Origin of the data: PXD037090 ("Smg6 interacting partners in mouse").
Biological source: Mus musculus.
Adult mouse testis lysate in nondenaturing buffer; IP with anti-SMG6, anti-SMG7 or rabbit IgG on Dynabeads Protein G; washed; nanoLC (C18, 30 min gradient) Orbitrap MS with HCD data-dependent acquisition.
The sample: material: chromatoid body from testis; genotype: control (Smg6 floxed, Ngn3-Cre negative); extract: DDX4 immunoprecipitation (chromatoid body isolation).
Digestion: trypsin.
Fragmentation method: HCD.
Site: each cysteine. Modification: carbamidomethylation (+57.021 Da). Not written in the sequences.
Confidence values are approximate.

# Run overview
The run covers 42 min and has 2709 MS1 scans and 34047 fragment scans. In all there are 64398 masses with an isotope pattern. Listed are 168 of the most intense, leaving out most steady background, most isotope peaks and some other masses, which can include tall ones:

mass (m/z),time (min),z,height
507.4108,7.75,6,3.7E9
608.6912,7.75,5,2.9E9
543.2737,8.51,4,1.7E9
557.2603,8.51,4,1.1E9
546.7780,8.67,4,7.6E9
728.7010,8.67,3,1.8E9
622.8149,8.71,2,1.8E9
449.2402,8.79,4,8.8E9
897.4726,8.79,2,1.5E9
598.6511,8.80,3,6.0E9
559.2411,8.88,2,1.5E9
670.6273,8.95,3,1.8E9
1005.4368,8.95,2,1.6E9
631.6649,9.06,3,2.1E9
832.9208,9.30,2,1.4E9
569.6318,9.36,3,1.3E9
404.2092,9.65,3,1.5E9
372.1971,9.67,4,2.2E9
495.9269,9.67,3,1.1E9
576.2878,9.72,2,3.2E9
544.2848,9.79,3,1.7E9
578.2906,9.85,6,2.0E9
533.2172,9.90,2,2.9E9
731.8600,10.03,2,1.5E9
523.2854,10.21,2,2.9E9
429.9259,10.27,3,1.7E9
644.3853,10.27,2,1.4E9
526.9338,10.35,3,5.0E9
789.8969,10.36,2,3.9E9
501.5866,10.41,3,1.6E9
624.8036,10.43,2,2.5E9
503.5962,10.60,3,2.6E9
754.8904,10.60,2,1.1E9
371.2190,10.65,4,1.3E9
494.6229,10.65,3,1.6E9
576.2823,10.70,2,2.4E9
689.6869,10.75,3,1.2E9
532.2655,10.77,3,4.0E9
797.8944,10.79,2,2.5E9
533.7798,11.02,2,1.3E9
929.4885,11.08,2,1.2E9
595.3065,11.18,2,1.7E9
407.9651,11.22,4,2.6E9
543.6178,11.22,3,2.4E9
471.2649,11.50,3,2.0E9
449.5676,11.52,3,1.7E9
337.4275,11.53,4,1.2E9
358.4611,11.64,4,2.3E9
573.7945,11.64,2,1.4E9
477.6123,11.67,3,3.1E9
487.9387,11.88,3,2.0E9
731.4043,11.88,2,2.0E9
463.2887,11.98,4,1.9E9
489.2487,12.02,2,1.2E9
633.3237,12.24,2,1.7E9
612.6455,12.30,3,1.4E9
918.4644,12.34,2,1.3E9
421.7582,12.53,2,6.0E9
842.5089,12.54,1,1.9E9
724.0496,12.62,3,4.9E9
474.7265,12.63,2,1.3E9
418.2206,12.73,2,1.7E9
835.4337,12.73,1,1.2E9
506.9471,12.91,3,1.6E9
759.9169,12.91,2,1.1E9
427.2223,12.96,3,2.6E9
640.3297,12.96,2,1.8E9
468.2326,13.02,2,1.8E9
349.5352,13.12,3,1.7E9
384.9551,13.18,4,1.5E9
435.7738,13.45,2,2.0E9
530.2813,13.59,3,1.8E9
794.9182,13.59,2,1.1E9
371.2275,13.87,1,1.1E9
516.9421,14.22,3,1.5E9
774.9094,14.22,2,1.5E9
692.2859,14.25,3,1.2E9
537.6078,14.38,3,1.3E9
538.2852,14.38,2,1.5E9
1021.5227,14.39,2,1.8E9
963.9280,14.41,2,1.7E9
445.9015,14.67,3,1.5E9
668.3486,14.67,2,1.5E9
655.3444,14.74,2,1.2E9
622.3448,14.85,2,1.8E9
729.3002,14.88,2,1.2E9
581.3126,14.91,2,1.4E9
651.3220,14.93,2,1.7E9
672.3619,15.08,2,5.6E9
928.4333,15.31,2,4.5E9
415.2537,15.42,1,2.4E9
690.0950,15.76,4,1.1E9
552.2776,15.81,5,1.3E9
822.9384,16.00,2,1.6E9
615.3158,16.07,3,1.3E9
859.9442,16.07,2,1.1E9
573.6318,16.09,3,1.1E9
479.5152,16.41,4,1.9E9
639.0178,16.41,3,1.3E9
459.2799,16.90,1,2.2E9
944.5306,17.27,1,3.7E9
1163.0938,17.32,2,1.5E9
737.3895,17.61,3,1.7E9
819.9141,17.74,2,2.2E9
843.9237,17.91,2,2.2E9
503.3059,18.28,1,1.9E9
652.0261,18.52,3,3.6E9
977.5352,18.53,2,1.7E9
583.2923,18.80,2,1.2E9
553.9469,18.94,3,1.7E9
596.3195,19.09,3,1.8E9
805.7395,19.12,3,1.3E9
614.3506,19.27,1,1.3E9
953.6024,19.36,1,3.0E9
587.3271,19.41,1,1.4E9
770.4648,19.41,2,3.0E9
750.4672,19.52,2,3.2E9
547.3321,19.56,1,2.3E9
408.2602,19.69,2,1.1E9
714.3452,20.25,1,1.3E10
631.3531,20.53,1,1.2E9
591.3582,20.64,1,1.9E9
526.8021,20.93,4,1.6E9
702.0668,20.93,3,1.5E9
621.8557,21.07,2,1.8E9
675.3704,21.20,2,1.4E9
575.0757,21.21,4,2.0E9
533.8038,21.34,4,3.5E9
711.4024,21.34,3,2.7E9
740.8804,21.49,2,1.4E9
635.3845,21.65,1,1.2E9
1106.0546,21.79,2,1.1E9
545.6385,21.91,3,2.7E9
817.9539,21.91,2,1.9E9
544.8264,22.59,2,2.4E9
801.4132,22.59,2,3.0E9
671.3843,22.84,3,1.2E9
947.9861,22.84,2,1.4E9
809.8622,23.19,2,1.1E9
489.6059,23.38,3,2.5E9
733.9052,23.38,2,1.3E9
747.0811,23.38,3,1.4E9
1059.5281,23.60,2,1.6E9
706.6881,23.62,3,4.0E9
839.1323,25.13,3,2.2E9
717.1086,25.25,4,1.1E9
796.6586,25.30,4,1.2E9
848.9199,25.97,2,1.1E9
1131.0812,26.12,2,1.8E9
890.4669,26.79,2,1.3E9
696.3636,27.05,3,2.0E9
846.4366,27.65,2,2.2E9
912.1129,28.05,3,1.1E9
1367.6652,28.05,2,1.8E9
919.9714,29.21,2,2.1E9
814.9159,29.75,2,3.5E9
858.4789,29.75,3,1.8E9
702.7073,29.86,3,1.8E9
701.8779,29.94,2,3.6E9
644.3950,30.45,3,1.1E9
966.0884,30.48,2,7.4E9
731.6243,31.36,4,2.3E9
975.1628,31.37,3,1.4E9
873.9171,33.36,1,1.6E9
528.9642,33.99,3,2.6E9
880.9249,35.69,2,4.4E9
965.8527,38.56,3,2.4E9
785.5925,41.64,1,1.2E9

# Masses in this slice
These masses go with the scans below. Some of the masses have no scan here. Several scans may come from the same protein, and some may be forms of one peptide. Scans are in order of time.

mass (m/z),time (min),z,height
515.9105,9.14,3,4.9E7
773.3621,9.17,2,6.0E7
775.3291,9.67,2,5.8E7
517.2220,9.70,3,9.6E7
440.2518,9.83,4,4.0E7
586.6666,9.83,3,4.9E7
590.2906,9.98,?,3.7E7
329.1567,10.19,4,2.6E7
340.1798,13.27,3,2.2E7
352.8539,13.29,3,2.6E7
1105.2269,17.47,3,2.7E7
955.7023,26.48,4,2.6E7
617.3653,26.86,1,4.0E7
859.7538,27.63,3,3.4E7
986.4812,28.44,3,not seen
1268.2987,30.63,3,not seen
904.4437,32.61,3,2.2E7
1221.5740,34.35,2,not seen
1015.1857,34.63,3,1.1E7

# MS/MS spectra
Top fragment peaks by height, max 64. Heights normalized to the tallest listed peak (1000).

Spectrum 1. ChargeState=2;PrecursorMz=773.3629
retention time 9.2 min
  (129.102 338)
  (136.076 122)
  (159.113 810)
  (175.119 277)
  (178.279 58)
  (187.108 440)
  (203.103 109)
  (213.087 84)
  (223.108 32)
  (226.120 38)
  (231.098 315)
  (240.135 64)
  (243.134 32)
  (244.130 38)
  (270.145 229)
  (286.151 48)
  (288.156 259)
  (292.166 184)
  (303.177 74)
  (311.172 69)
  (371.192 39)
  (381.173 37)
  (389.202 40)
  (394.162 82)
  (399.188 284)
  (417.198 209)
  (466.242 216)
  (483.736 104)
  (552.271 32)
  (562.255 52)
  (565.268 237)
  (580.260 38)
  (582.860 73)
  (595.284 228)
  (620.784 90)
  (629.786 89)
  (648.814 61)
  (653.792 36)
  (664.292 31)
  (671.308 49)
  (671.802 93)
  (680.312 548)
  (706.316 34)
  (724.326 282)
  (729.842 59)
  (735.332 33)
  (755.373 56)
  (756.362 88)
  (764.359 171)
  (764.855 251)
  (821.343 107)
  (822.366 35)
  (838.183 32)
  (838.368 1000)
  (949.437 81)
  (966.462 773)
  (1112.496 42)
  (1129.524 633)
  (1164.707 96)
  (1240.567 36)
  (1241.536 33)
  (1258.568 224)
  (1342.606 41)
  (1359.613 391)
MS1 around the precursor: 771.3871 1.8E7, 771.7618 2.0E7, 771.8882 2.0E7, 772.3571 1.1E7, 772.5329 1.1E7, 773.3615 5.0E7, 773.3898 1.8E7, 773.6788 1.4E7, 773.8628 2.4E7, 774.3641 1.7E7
Assigned peaks: {"175.119": "y1 +R", "303.177": "y2 +Q", "466.242": "y3 +Y", "595.284": "y4 +E", "724.326": "y5 +E", "838.368": "y6 +N", "966.462": "y7 +K", "483.736": "y7 2+", "1129.524": "y8 +Y", "565.268": "y8 2+", "1258.568": "y9 +E", "629.786": "y9 2+", "1359.613": "y10 +T", "680.312": "y10 2+", "729.842": "y11 2+ +V", "187.108": "b2 +SV", "288.156": "b3 +T", "417.198": "b4 +E", "580.260": "b5 +Y", "286.151": "y2-NH3", "706.316": "y5-H2O", "821.343": "y6-NH3", "949.437": "y7-NH3", "1112.496": "y8-NH3", "1240.567": "y9-H2O", "1241.536": "y9-NH3", "620.784": "y9-H2O 2+", "671.308": "y10-H2O 2+", "671.802": "y10-NH3 2+", "270.145": "b3-H2O", "399.188": "b4-H2O", "562.255": "b5-H2O", "159.113": "a2", "389.202": "a4", "764.359": "parent-H2O 2+", "764.855": "parent-NH3 2+", "203.103": "int(TE-CO)", "213.087": "int(TE-H2O)", "231.098": "int(TE)", "292.166": "int(YK)", "394.162": "int(TEY)", "136.076": "imm Y"}
Best match: SVTEYKNEEYQR - confident, 99%
From: YTH domain-containing protein 1 (Ythdc1, E9Q5K9)

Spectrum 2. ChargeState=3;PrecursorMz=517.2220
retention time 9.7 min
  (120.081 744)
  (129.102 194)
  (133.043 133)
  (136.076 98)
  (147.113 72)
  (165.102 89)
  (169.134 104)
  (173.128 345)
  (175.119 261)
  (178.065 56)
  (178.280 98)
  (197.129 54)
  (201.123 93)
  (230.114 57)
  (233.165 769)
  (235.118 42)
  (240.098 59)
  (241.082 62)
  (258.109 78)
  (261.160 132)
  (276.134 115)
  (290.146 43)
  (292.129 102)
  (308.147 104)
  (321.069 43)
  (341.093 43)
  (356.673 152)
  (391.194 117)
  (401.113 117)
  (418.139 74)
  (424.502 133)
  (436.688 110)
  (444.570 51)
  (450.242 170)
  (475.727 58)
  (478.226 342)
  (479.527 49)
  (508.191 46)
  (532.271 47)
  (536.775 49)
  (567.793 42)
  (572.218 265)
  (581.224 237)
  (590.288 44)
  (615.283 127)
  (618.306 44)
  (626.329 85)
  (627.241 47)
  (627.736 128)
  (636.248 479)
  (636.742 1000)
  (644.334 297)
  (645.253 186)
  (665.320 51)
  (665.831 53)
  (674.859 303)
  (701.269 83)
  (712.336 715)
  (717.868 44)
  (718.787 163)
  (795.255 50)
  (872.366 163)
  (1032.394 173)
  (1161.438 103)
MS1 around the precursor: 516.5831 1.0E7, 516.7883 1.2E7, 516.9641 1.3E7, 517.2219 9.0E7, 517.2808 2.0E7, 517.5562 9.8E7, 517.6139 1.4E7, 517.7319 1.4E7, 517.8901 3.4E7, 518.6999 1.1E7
Assigned peaks: {"175.119": "y1 +R", "290.146": "y2 +D", "391.194": "y3 +T", "478.226": "y4 +S", "615.283": "y5 +H", "308.147": "y5 2+", "712.336": "y6 +P", "356.673": "y6 2+", "872.366": "y7 +C", "436.688": "y7 2+", "1032.394": "y8 +C", "1161.438": "y9 +E", "581.224": "y9 2+", "645.253": "y10 2+ +Q", "718.787": "y11 2+ +F", "479.527": "y11 3+", "261.160": "b2 +LF", "508.191": "y8-NH3 2+", "572.218": "y9-H2O 2+", "636.248": "y10-H2O 2+", "636.742": "y10-NH3 2+", "233.165": "a2", "230.114": "int(QE-CO)", "235.118": "int(PH)", "240.098": "int(QE-H2O)", "258.109": "int(QE)", "276.134": "int(FQ)", "321.069": "int(CC)", "418.139": "int(QEC)", "120.081": "imm F", "133.043": "imm C(cam)"}
Best match: LFQECCPHSTDR - confident, 99%
From: Heterogeneous nuclear ribonucleoprotein K (Hnrnpk, P61979)

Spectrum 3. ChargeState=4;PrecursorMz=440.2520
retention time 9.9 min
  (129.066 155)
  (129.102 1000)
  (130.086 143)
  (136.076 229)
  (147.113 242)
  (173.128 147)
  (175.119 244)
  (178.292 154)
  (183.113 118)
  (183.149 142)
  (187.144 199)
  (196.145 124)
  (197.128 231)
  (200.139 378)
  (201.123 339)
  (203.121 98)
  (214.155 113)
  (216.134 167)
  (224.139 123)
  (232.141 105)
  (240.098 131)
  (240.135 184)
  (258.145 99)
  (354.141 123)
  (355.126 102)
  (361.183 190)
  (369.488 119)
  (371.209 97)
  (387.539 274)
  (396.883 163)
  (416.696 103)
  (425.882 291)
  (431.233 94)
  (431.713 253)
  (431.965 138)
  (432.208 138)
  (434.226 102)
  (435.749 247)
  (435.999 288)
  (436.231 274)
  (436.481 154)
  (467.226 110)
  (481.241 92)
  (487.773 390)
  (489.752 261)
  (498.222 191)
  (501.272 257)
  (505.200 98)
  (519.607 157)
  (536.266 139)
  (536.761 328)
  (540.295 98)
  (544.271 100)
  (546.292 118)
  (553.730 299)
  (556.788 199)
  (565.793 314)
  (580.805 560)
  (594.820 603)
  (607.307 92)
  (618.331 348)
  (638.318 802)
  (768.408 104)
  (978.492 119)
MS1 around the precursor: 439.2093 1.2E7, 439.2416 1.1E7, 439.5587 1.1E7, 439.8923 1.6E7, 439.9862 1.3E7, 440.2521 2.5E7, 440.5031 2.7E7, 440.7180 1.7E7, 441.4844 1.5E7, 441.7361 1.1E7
Assigned peaks: {"175.119": "y1 +R", "618.331": "y5", "978.492": "y9", "489.752": "y9 2+", "546.292": "y10 2+ +L", "594.820": "y11 2+ +P", "396.883": "y11 3+", "481.241": "y9-NH3 2+", "224.139": "b2-H2O", "214.155": "a2", "435.749": "parent-H2O 4+", "435.999": "parent-NH3 4+"}
Best match: QLISKPLSSSVSNNKR - fairly confident, 90%
From: YTH domain-containing protein 1 (Ythdc1, E9Q5K9)

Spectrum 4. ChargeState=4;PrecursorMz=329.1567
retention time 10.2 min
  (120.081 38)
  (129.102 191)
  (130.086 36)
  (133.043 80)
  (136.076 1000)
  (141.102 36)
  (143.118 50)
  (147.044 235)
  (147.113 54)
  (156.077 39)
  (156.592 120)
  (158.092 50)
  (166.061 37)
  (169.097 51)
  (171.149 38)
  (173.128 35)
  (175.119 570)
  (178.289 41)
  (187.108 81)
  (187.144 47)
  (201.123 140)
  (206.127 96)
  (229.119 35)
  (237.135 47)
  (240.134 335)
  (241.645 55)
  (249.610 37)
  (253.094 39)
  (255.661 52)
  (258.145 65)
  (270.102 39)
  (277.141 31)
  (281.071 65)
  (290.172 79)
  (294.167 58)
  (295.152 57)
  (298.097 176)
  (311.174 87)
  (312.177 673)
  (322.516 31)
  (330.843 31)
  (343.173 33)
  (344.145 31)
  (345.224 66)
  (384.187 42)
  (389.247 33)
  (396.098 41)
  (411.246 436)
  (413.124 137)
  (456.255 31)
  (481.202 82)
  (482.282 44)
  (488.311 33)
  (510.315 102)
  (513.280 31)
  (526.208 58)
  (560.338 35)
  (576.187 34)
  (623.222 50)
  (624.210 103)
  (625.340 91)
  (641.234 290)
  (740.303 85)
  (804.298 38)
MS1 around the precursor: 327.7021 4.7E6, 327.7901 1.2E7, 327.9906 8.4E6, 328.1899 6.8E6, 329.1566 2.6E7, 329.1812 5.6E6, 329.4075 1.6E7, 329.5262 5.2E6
Assigned peaks: {"175.119": "y1 +R", "312.177": "y2 +H", "156.592": "y2 2+", "411.246": "y3 +V", "206.127": "y3 2+", "510.315": "y4 +V", "255.661": "y4 2+", "625.340": "y5 +D", "330.843": "y8 3+ +HDL", "384.187": "y9 3+ +C", "576.187": "b4", "804.298": "b6 +LD", "158.092": "y1-NH3", "294.167": "y2-H2O", "295.152": "y2-NH3", "201.123": "int(DL-CO)", "229.119": "int(DL)", "237.135": "int(VH)", "253.094": "int(HD)", "270.102": "int(CH-CO)", "298.097": "int(CH)", "344.145": "int(DLD)", "413.124": "int(CHD)", "481.202": "int(HDLD)", "526.208": "int(CHDL)", "133.043": "imm C(cam)", "136.076": "imm Y"}
Best match: YCHDLDVVHR - confident, 99%
From: Testis-specific serine/threonine-protein kinase 1 (Tssk1b, Q61241) (or a close relative)

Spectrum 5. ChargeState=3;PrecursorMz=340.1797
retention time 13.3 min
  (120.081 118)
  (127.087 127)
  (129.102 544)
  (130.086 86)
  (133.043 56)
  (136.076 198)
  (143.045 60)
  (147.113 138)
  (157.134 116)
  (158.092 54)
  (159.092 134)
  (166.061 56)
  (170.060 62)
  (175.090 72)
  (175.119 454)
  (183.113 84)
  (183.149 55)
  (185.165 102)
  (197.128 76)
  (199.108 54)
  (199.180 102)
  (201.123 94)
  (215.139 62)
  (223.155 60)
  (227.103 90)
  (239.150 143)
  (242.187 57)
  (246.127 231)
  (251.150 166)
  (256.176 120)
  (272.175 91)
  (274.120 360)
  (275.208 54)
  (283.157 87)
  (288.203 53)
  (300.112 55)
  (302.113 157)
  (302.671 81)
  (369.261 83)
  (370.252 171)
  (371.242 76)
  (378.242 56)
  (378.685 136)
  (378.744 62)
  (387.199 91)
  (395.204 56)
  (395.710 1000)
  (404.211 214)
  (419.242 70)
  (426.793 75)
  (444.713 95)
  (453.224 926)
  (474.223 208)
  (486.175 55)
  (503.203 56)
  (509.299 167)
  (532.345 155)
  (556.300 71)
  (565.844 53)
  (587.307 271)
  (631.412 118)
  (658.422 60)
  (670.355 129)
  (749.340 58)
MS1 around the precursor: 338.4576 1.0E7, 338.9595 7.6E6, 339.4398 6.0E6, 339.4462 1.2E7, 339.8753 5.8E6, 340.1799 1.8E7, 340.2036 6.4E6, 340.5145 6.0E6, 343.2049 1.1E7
Assigned peaks: {"175.119": "y1 +R", "246.127": "y3 2+ +CR", "302.671": "y4 2+ +I", "395.710": "y5 2+ +W", "453.224": "y6 2+ +D", "158.092": "y1-NH3", "474.223": "y3-NH3", "587.307": "y4-NH3", "444.713": "y6-NH3 2+", "201.123": "a2", "387.199": "a3", "133.043": "imm C(cam)", "159.092": "imm W"}
Best match: IDWICRR - confident, 98%
From: YTH domain-containing protein 1 (Ythdc1, E9Q5K9) (or a close relative)

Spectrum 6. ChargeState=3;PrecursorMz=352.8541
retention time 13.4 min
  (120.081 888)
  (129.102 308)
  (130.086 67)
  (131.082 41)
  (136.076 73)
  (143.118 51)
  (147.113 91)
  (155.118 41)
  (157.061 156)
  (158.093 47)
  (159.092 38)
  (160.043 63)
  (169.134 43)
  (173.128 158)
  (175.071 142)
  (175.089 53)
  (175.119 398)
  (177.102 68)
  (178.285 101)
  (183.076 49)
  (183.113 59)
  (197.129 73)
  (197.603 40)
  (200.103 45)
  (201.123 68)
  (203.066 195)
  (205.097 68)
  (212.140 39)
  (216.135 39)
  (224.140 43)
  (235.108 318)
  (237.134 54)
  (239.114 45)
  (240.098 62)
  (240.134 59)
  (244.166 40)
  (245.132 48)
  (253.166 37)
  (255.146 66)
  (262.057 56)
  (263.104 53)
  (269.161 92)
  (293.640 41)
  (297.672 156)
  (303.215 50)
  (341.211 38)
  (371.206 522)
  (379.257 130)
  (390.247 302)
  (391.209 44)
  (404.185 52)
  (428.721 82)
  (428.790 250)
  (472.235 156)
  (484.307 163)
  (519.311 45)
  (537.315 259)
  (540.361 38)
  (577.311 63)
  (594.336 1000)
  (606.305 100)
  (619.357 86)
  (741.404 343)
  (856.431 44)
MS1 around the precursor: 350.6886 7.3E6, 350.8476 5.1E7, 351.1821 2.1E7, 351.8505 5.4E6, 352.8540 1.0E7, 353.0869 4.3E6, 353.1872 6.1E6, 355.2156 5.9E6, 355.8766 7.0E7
Assigned peaks: {"175.119": "y1 +R", "303.215": "y2 +K", "390.247": "y3 +S", "537.315": "y4 +F", "269.161": "y4 2+", "594.336": "y5 +G", "297.672": "y5 2+", "741.404": "y6 +F", "371.206": "y6 2+", "856.431": "y7 +D", "428.721": "y7 2+", "472.235": "y8 2+ +S", "201.123": "b2 +LS", "158.093": "y1-NH3", "577.311": "y5-NH3", "183.113": "b2-H2O", "173.128": "a2", "175.071": "int(SD-CO)", "177.102": "int(FG-CO)", "203.066": "int(SD)", "205.097": "int(FG)", "216.135": "int(SK)", "235.108": "int(FS)", "263.104": "int(DF)", "120.081": "imm F"}
Best match: LSDFGFSKR - confident, 99%
From: Testis-specific serine/threonine-protein kinase 1 (Tssk1b, Q61241) (or a close relative)

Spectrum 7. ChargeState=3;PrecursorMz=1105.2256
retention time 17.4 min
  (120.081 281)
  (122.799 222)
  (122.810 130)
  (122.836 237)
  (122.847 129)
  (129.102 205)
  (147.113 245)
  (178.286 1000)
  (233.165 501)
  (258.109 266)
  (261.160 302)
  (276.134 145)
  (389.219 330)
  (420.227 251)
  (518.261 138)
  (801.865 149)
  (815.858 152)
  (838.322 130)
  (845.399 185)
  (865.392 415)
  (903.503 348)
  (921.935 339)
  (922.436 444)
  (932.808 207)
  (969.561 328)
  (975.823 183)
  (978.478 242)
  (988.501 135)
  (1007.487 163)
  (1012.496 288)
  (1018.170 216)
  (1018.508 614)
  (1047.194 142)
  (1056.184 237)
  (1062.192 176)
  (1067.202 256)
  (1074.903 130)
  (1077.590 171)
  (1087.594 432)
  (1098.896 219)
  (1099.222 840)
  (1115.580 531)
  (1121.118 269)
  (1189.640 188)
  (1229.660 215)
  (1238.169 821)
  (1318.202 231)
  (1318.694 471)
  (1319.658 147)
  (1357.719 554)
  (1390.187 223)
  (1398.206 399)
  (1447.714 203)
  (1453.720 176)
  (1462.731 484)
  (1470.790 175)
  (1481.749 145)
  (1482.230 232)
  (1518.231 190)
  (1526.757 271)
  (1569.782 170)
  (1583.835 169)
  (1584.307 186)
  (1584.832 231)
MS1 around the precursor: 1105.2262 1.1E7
Assigned peaks: {"147.113": "y1 +K", "420.227": "y3 +CI", "903.503": "y7", "1115.580": "y9 +PD", "1357.719": "y12 +GGK", "1470.790": "y13 +I", "969.561": "y17 2+", "1077.590": "y19 2+ +TD", "1121.118": "y20 2+ +S", "1189.640": "y21 2+ +H", "1238.169": "y22 2+ +P", "1318.202": "y23 2+ +C", "1398.206": "y24 2+ +C", "1462.731": "y25 2+ +E", "1526.757": "y26 2+ +Q", "1018.170": "y26 3+", "1067.202": "y27 3+ +F", "261.160": "b2 +LF", "389.219": "b3 +Q", "518.261": "b4 +E", "838.322": "b6 +CC", "815.858": "b13 2+", "865.392": "b14 2+ +V", "921.935": "b15 2+ +L", "978.478": "b16 2+ +I", "129.102": "y1-H2O", "1229.660": "y22-NH3 2+", "1453.720": "y25-H2O 2+", "1518.231": "b26-H2O 2+", "233.165": "a2", "1098.896": "parent-H2O 3+", "1099.222": "parent-NH3 3+", "258.109": "int(QE)", "276.134": "int(FQ)", "120.081": "imm F", "922.436": "b15 2+ M+1", "1018.508": "y26 3+ M+1", "1318.694": "y23 2+ M+1"}
Best match: LFQECCPHSTDRVVLIGGKPDRVVECIK isolated at M+1 - confident, 99%
From: Heterogeneous nuclear ribonucleoprotein K (Hnrnpk, P61979)

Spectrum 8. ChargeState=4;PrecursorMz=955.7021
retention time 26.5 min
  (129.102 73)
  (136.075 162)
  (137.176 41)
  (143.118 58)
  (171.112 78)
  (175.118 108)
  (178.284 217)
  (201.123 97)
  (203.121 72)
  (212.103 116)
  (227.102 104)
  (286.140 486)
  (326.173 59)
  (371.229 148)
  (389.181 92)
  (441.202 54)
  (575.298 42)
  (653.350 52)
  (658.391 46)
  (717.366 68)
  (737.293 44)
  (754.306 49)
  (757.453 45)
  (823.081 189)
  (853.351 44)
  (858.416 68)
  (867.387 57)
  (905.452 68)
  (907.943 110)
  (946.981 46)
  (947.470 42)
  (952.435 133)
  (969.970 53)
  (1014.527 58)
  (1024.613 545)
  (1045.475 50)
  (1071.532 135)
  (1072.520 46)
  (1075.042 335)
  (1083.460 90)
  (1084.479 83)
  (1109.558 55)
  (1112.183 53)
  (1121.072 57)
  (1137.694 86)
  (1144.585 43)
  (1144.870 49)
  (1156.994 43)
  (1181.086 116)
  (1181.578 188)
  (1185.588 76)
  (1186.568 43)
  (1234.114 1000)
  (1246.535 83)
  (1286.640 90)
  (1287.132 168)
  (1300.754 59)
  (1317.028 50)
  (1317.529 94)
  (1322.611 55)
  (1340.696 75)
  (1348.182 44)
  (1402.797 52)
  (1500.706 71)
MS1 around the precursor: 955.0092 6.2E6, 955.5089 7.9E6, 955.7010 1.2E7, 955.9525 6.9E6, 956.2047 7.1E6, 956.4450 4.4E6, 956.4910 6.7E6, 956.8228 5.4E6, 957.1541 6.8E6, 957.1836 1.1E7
Assigned peaks: {"175.118": "y1 +R", "1109.558": "y8", "905.452": "y15 2+", "969.970": "y16 2+ +E", "1075.042": "y18 2+ +PL", "1181.086": "y20 2+ +PD", "1286.640": "y22 2+ +PN", "853.351": "b8", "952.435": "b9 +V", "1083.460": "b10 +M", "1246.535": "b11 +Y", "136.075": "imm Y", "1181.578": "y20 2+ M+1", "1287.132": "y22 2+ M+1"}
Best match: ALCNHDAAVMYPNPDPLETQSGVLDFYGQRPWR isolated at M+2 - leaning, 65%; else ALCNHDAAVMYPN[Deamidated]PDPLETQSGVLDFYGQRPWR isolated at M+1 - doubtful, 25%
The 1 Da shift has two readings: isotope or deamidation.
From: Trafficking protein particle complex subunit 11 (Trappc11, B2RXC1)

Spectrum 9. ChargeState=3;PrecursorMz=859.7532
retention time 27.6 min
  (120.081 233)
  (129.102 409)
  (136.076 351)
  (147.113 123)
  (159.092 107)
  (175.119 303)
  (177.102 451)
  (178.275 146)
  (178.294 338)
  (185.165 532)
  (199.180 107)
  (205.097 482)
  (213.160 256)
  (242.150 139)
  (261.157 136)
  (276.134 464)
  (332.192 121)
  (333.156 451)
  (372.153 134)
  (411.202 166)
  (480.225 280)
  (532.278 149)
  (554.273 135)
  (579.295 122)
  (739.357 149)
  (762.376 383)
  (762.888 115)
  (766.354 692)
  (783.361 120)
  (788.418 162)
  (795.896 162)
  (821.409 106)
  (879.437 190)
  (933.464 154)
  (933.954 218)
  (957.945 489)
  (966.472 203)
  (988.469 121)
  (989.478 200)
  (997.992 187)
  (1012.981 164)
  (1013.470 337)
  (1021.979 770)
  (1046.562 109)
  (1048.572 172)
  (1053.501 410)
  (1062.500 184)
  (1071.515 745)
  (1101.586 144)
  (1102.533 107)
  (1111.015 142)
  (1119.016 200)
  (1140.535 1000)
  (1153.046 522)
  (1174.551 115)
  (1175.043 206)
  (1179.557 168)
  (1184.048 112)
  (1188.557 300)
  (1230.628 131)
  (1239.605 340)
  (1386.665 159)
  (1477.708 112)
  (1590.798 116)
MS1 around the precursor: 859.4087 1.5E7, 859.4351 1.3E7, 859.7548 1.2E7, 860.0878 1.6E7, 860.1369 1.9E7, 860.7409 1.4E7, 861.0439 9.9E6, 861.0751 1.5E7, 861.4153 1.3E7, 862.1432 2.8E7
Assigned peaks: {"147.113": "y1 +K", "261.157": "y2 +N", "332.192": "y3 +A", "532.278": "y5 +AE", "788.418": "y7 +QK", "1101.586": "y10 +EAI", "1230.628": "y11 +E", "933.464": "y16 2+", "1119.016": "y19 2+ +NEQ", "1239.605": "y21 2+ +LQ", "213.160": "b2 +VL", "988.469": "b8", "129.102": "y1-H2O", "1053.501": "y18-NH3 2+", "1174.551": "y20-NH3 2+", "185.165": "a2", "372.153": "int(QNE)", "120.081": "imm F", "1175.043": "y20-NH3 2+ M+1"}
Best match: VLQNEQFELDMEEAIQKAEANK - confident, 99%
From: Meiosis-specific nuclear structural protein 1 (Mns1, Q61884)

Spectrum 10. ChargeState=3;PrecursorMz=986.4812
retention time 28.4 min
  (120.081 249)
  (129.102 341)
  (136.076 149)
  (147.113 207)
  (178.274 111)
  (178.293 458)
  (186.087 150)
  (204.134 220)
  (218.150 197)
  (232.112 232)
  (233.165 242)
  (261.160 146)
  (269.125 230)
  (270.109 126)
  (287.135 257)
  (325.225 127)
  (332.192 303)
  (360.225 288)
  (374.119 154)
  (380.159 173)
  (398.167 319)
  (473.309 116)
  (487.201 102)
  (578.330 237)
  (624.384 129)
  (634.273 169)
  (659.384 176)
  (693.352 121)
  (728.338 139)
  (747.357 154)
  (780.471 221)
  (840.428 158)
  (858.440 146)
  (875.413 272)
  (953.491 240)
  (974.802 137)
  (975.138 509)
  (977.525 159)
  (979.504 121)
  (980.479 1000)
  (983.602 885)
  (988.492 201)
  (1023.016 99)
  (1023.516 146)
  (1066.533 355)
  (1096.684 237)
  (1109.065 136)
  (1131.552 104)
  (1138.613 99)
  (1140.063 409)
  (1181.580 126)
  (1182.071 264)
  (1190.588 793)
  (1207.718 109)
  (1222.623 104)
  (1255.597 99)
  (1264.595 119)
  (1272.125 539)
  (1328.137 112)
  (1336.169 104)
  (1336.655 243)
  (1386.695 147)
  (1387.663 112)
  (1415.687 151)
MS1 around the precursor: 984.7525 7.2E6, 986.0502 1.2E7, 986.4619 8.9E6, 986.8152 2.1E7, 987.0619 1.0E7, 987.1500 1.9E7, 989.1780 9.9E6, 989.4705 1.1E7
Assigned peaks: {"147.113": "y1 +K", "218.150": "y2 +A", "332.192": "y3 +N", "578.330": "y5 +FV", "693.352": "y6 +D", "840.428": "y7 +F", "953.491": "y8 +L", "1138.613": "y10 +GK", "858.440": "y14 2+", "979.504": "y16 2+ +IE", "1023.016": "y17 2+ +S", "1066.533": "y18 2+ +S", "1140.063": "y19 2+ +F", "1190.588": "y20 2+ +T", "1272.125": "y21 2+ +Y", "1336.169": "y22 2+ +Q", "1386.695": "y23 2+ +T", "186.087": "b2 +QG", "287.135": "b3 +T", "129.102": "y1-H2O", "1131.552": "y19-NH3 2+", "1181.580": "y20-H2O 2+", "1182.071": "y20-NH3 2+", "269.125": "b3-H2O", "270.109": "b3-NH3", "398.167": "b4-NH3", "1255.597": "b21-NH3 2+", "980.479": "parent-H2O 3+", "233.165": "int(LF-CO)", "261.160": "int(LF)", "120.081": "imm F", "136.076": "imm Y", "1023.516": "y17 2+ M+1"}
Best match: QGTQYTFSSIEREEYGKLFDFVNAK - confident, 99%
From: FACT complex subunit SSRP1 (Ssrp1, Q08943)

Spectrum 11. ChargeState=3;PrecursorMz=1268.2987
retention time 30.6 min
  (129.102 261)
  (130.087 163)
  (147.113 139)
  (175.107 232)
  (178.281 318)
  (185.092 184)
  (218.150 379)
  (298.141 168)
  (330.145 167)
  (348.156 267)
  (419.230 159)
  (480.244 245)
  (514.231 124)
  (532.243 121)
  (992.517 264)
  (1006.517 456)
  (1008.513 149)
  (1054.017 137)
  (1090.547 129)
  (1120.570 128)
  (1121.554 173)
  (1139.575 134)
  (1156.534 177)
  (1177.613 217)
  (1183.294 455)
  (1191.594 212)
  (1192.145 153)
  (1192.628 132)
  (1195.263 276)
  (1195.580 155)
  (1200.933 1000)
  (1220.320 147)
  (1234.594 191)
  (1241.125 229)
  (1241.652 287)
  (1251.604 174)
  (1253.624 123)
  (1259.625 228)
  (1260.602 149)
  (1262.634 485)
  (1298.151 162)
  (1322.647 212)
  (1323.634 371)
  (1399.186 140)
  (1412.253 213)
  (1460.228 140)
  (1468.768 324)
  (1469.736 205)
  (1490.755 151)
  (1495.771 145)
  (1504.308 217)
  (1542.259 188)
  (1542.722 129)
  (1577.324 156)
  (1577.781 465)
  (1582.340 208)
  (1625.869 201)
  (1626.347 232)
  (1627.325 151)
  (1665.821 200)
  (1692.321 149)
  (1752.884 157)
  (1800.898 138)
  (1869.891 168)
Assigned peaks: {"147.113": "y1 +K", "218.150": "y2 +A", "480.244": "y4 +FD", "992.517": "y9", "1665.821": "y15", "1542.259": "y28 2+", "1577.781": "y29 2+ +A", "1627.325": "y30 2+ +V", "1800.898": "y33 2+ +PSY", "1200.933": "y33 3+", "1752.884": "b16", "129.102": "y1-H2O", "130.087": "y1-NH3", "1460.228": "y27-NH3 2+", "185.092": "b2-H2O", "532.243": "b5-H2O", "175.107": "a2", "1262.634": "parent-NH3 3+", "330.145": "int(PSY-H2O)", "348.156": "int(PSY)", "419.230": "int(VAFT)"}
Best match: TTPSYVAFTDTERLIGDAAKNQVAM[Oxidation]NPTNTVFDAK - fairly confident, 90%
From: Heat shock cognate 71 kDa protein (Hspa8, P63017)

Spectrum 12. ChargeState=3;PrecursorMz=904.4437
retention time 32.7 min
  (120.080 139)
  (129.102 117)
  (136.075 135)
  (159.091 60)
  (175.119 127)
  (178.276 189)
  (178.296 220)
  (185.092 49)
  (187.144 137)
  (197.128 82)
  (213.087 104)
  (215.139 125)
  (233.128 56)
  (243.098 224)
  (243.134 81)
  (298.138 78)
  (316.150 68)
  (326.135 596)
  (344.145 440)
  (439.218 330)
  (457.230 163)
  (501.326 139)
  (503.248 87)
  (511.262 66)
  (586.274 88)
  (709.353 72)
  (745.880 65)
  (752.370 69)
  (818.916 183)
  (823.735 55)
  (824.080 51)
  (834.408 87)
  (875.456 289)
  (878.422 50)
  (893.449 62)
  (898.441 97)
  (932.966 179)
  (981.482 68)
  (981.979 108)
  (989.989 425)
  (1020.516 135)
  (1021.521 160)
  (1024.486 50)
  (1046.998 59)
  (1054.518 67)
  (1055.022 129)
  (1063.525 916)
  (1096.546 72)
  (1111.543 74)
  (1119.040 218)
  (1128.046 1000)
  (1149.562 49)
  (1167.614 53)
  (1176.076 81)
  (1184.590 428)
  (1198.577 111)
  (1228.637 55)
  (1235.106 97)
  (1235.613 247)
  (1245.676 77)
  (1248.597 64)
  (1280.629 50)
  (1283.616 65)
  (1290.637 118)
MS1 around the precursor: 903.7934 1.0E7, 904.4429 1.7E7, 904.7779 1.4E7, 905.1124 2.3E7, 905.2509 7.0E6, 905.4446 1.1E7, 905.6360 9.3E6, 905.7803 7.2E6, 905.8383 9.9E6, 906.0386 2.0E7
Assigned peaks: {"175.119": "y1 +R", "501.326": "y4 +GRL", "503.248": "y9 2+", "818.916": "y14 2+", "875.456": "y15 2+ +I", "932.966": "y16 2+ +D", "989.989": "y17 2+ +N", "1063.525": "y18 2+ +F", "1128.046": "y19 2+ +E", "1184.590": "y20 2+ +L", "1235.106": "y21 2+ +T", "243.098": "b2 +[Acetyl]-AE", "344.145": "b3 +T", "457.230": "b4 +L", "586.274": "b5 +E", "981.482": "y17-NH3 2+", "1054.518": "y18-H2O 2+", "1055.022": "y18-NH3 2+", "1119.040": "y19-H2O 2+", "1176.076": "y20-NH3 2+", "1290.637": "y22-H2O 2+", "326.135": "b3-H2O", "439.218": "b4-H2O", "316.150": "a3", "898.441": "parent-H2O 3+", "187.144": "int(TL-CO)", "197.128": "int(TL-H2O)", "215.139": "int(TL)", "243.134": "int(LE)", "120.080": "imm F", "981.979": "y17-NH3 2+ M+1", "1235.613": "y21 2+ M+1"}
Best match: [Acetyl]-AETLEFNDIFQEVKGSMNDGRLR - confident, 99%
From: FACT complex subunit SSRP1 (Ssrp1, Q08943)

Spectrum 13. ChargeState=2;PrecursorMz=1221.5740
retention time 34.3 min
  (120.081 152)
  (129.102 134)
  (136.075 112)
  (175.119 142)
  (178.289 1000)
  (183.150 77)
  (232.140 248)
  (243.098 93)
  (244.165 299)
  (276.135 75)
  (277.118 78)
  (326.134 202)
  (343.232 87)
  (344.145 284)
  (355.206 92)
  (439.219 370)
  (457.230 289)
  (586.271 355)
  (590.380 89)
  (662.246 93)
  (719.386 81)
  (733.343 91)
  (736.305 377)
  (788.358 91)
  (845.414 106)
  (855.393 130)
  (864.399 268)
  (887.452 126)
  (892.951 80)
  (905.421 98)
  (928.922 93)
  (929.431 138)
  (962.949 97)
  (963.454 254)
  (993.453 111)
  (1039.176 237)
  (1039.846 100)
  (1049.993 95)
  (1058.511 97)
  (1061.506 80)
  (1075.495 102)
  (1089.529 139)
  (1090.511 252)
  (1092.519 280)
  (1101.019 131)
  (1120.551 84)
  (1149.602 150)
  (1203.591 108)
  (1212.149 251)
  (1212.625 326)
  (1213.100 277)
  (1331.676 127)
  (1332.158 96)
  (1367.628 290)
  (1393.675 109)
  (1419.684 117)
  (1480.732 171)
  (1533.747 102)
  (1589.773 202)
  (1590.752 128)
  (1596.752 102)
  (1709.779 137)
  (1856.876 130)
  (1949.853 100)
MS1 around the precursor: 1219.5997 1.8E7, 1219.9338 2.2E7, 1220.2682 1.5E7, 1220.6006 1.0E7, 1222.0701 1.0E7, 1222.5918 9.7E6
Compared with scan 12, this peptide measures about 269.18 Da lighter. Shared peaks include scan 12's b2, b3, b4, b5 and y1. Moved by the same mass, divided by the ion's charge: that scan's y17 2+ to 855.393 (y15 2+ here), y18 2+ to 928.922 (y16 2+ here), y19 2+ to 993.453 (y17 2+ here), y20 2+ to 1049.993 (y18 2+ here).
Assigned peaks: {"175.119": "y1 +R", "232.140": "y2 +G", "736.305": "y7", "864.399": "y8 +K", "963.454": "y9 +V", "1092.519": "y10 +E", "1367.628": "y12 +FQ", "1480.732": "y13 +I", "1709.779": "y15 +ND", "855.393": "y15 2+", "1856.876": "y16 +F", "928.922": "y16 2+", "993.453": "y17 2+ +E", "1049.993": "y18 2+ +L", "243.098": "b2 +[Acetyl]-AE", "344.145": "b3 +T", "457.230": "b4 +L", "586.271": "b5 +E", "733.343": "b6 +F", "1075.495": "b9 +NDI", "662.246": "y6-NH3", "326.134": "b3-H2O", "439.219": "b4-H2O", "845.414": "b14-NH3 2+", "276.135": "int(FQ)", "277.118": "int(EF)", "120.081": "imm F", "929.431": "y16 2+ M+1"}
Best match: [Acetyl]-AETLEFNDIFQEVKGSMNDGR - fairly confident, 90%
From: FACT complex subunit SSRP1 (Ssrp1, Q08943)

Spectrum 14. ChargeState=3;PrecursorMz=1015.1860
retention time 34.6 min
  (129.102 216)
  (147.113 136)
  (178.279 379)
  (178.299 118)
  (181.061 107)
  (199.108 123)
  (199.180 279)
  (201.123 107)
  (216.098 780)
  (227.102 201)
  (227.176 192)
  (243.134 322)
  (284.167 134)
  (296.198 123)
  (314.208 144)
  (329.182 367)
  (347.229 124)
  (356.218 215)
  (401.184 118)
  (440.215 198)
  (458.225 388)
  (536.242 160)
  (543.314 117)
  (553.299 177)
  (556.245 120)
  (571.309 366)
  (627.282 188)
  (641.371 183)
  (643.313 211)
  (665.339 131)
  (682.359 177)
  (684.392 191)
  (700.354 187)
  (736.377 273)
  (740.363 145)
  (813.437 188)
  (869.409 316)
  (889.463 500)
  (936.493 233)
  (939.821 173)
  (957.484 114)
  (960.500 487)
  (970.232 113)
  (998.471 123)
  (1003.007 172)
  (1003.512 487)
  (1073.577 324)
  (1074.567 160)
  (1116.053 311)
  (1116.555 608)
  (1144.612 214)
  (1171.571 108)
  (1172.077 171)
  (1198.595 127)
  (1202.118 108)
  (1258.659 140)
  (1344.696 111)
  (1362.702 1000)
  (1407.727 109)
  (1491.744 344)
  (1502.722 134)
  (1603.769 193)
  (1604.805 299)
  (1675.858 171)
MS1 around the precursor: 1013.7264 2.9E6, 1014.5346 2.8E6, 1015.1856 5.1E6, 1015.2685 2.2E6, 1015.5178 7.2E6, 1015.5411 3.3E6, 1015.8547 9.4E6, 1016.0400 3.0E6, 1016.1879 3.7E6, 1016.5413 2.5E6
Assigned peaks: {"147.113": "y1 +K", "665.339": "y5", "736.377": "y6 +A", "936.493": "y8 +TV", "1362.702": "y12", "1491.744": "y13 +E", "1675.858": "y15 +AL", "1003.007": "y18 2+ +PTM", "1116.053": "y20 2+ +PE", "216.098": "b2 +SQ", "329.182": "b3 +L", "458.225": "b4 +E", "571.309": "b5 +L", "684.392": "b6 +I", "813.437": "b7 +E", "129.102": "y1-H2O", "1344.696": "y12-H2O", "1171.571": "y21-H2O 2+", "440.215": "b4-H2O", "553.299": "b5-H2O", "543.314": "a5", "199.108": "int(PT)", "199.180": "int(LI-CO)", "201.123": "int(TV)", "227.102": "int(EP)", "227.176": "int(LI)", "243.134": "int(LE)", "296.198": "int(ITV-H2O)", "314.208": "int(ITV)", "356.218": "int(LEL)", "401.184": "int(PTMA)", "556.245": "int(PEPTM)", "627.282": "int(PEPTMA)", "643.313": "int(PTMALE)", "1116.555": "y20 2+ M+1", "1172.077": "y21-H2O 2+ M+1"}
Best match: SQLELIEPEPTMALEPSEITVAFFSHK - confident, 99%
From: Cysteine-rich perinuclear theca protein 1 (Cypt1, Q8CH20)

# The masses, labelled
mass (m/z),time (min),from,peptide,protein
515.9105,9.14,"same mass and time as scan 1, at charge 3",SVTEYKNEEYQR,Ythdc1
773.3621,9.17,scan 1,SVTEYKNEEYQR,Ythdc1
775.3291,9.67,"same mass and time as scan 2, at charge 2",LFQECCPHSTDR,Hnrnpk
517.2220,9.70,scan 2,LFQECCPHSTDR,Hnrnpk
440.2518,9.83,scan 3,QLISKPLSSSVSNNKR,Ythdc1
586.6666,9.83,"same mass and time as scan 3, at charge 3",QLISKPLSSSVSNNKR,Ythdc1
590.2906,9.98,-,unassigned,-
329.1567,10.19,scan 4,YCHDLDVVHR,Tssk1b (or a close relative)
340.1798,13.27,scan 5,IDWICRR,Ythdc1 (or a close relative)
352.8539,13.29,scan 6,LSDFGFSKR,Tssk1b (or a close relative)
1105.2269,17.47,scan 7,LFQECCPHSTDRVVLIGGKPDRVVECIK isolated at M+1,Hnrnpk
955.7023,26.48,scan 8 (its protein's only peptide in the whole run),ALCNHDAAVMYPNPDPLETQSGVLDFYGQRPWR isolated at M+2 (uncertain),Trappc11 (rests on one peptide)
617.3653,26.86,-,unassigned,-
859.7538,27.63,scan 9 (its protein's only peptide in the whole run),VLQNEQFELDMEEAIQKAEANK,Mns1 (rests on one peptide)
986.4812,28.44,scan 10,QGTQYTFSSIEREEYGKLFDFVNAK,Ssrp1
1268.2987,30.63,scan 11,TTPSYVAFTDTERLIGDAAKNQVAM[Oxidation]NPTNTVFDAK,Hspa8
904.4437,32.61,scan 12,[Acetyl]-AETLEFNDIFQEVKGSMNDGRLR,Ssrp1
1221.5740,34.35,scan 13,[Acetyl]-AETLEFNDIFQEVKGSMNDGR,Ssrp1
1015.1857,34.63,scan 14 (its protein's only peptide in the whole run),SQLELIEPEPTMALEPSEITVAFFSHK,Cypt1 (rests on one peptide)

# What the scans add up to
- Scans 1, 3 and 5: 3 peptides of YTH domain-containing protein 1 (Ythdc1, E9Q5K9). These scans cover residues 68-83, 91-102 and 446-452 of its 736 residues. 1 of the peptides could also come from a close relative.
- Scans 2 and 7: 2 peptides of Heterogeneous nuclear ribonucleoprotein K (Hnrnpk, P61979). These scans cover residues 180-207 of its 463 residues.
- Scans 4 and 6: 2 peptides of Testis-specific serine/threonine-protein kinase 1 (Tssk1b, Q61241). These scans cover residues 126-135 and 152-160 of its 365 residues. Each could also come from a close relative.
- Scans 10, 12 and 13: 3 peptides of FACT complex subunit SSRP1 (Ssrp1, Q08943). These scans cover residues 2-24 and 397-421 of its 708 residues.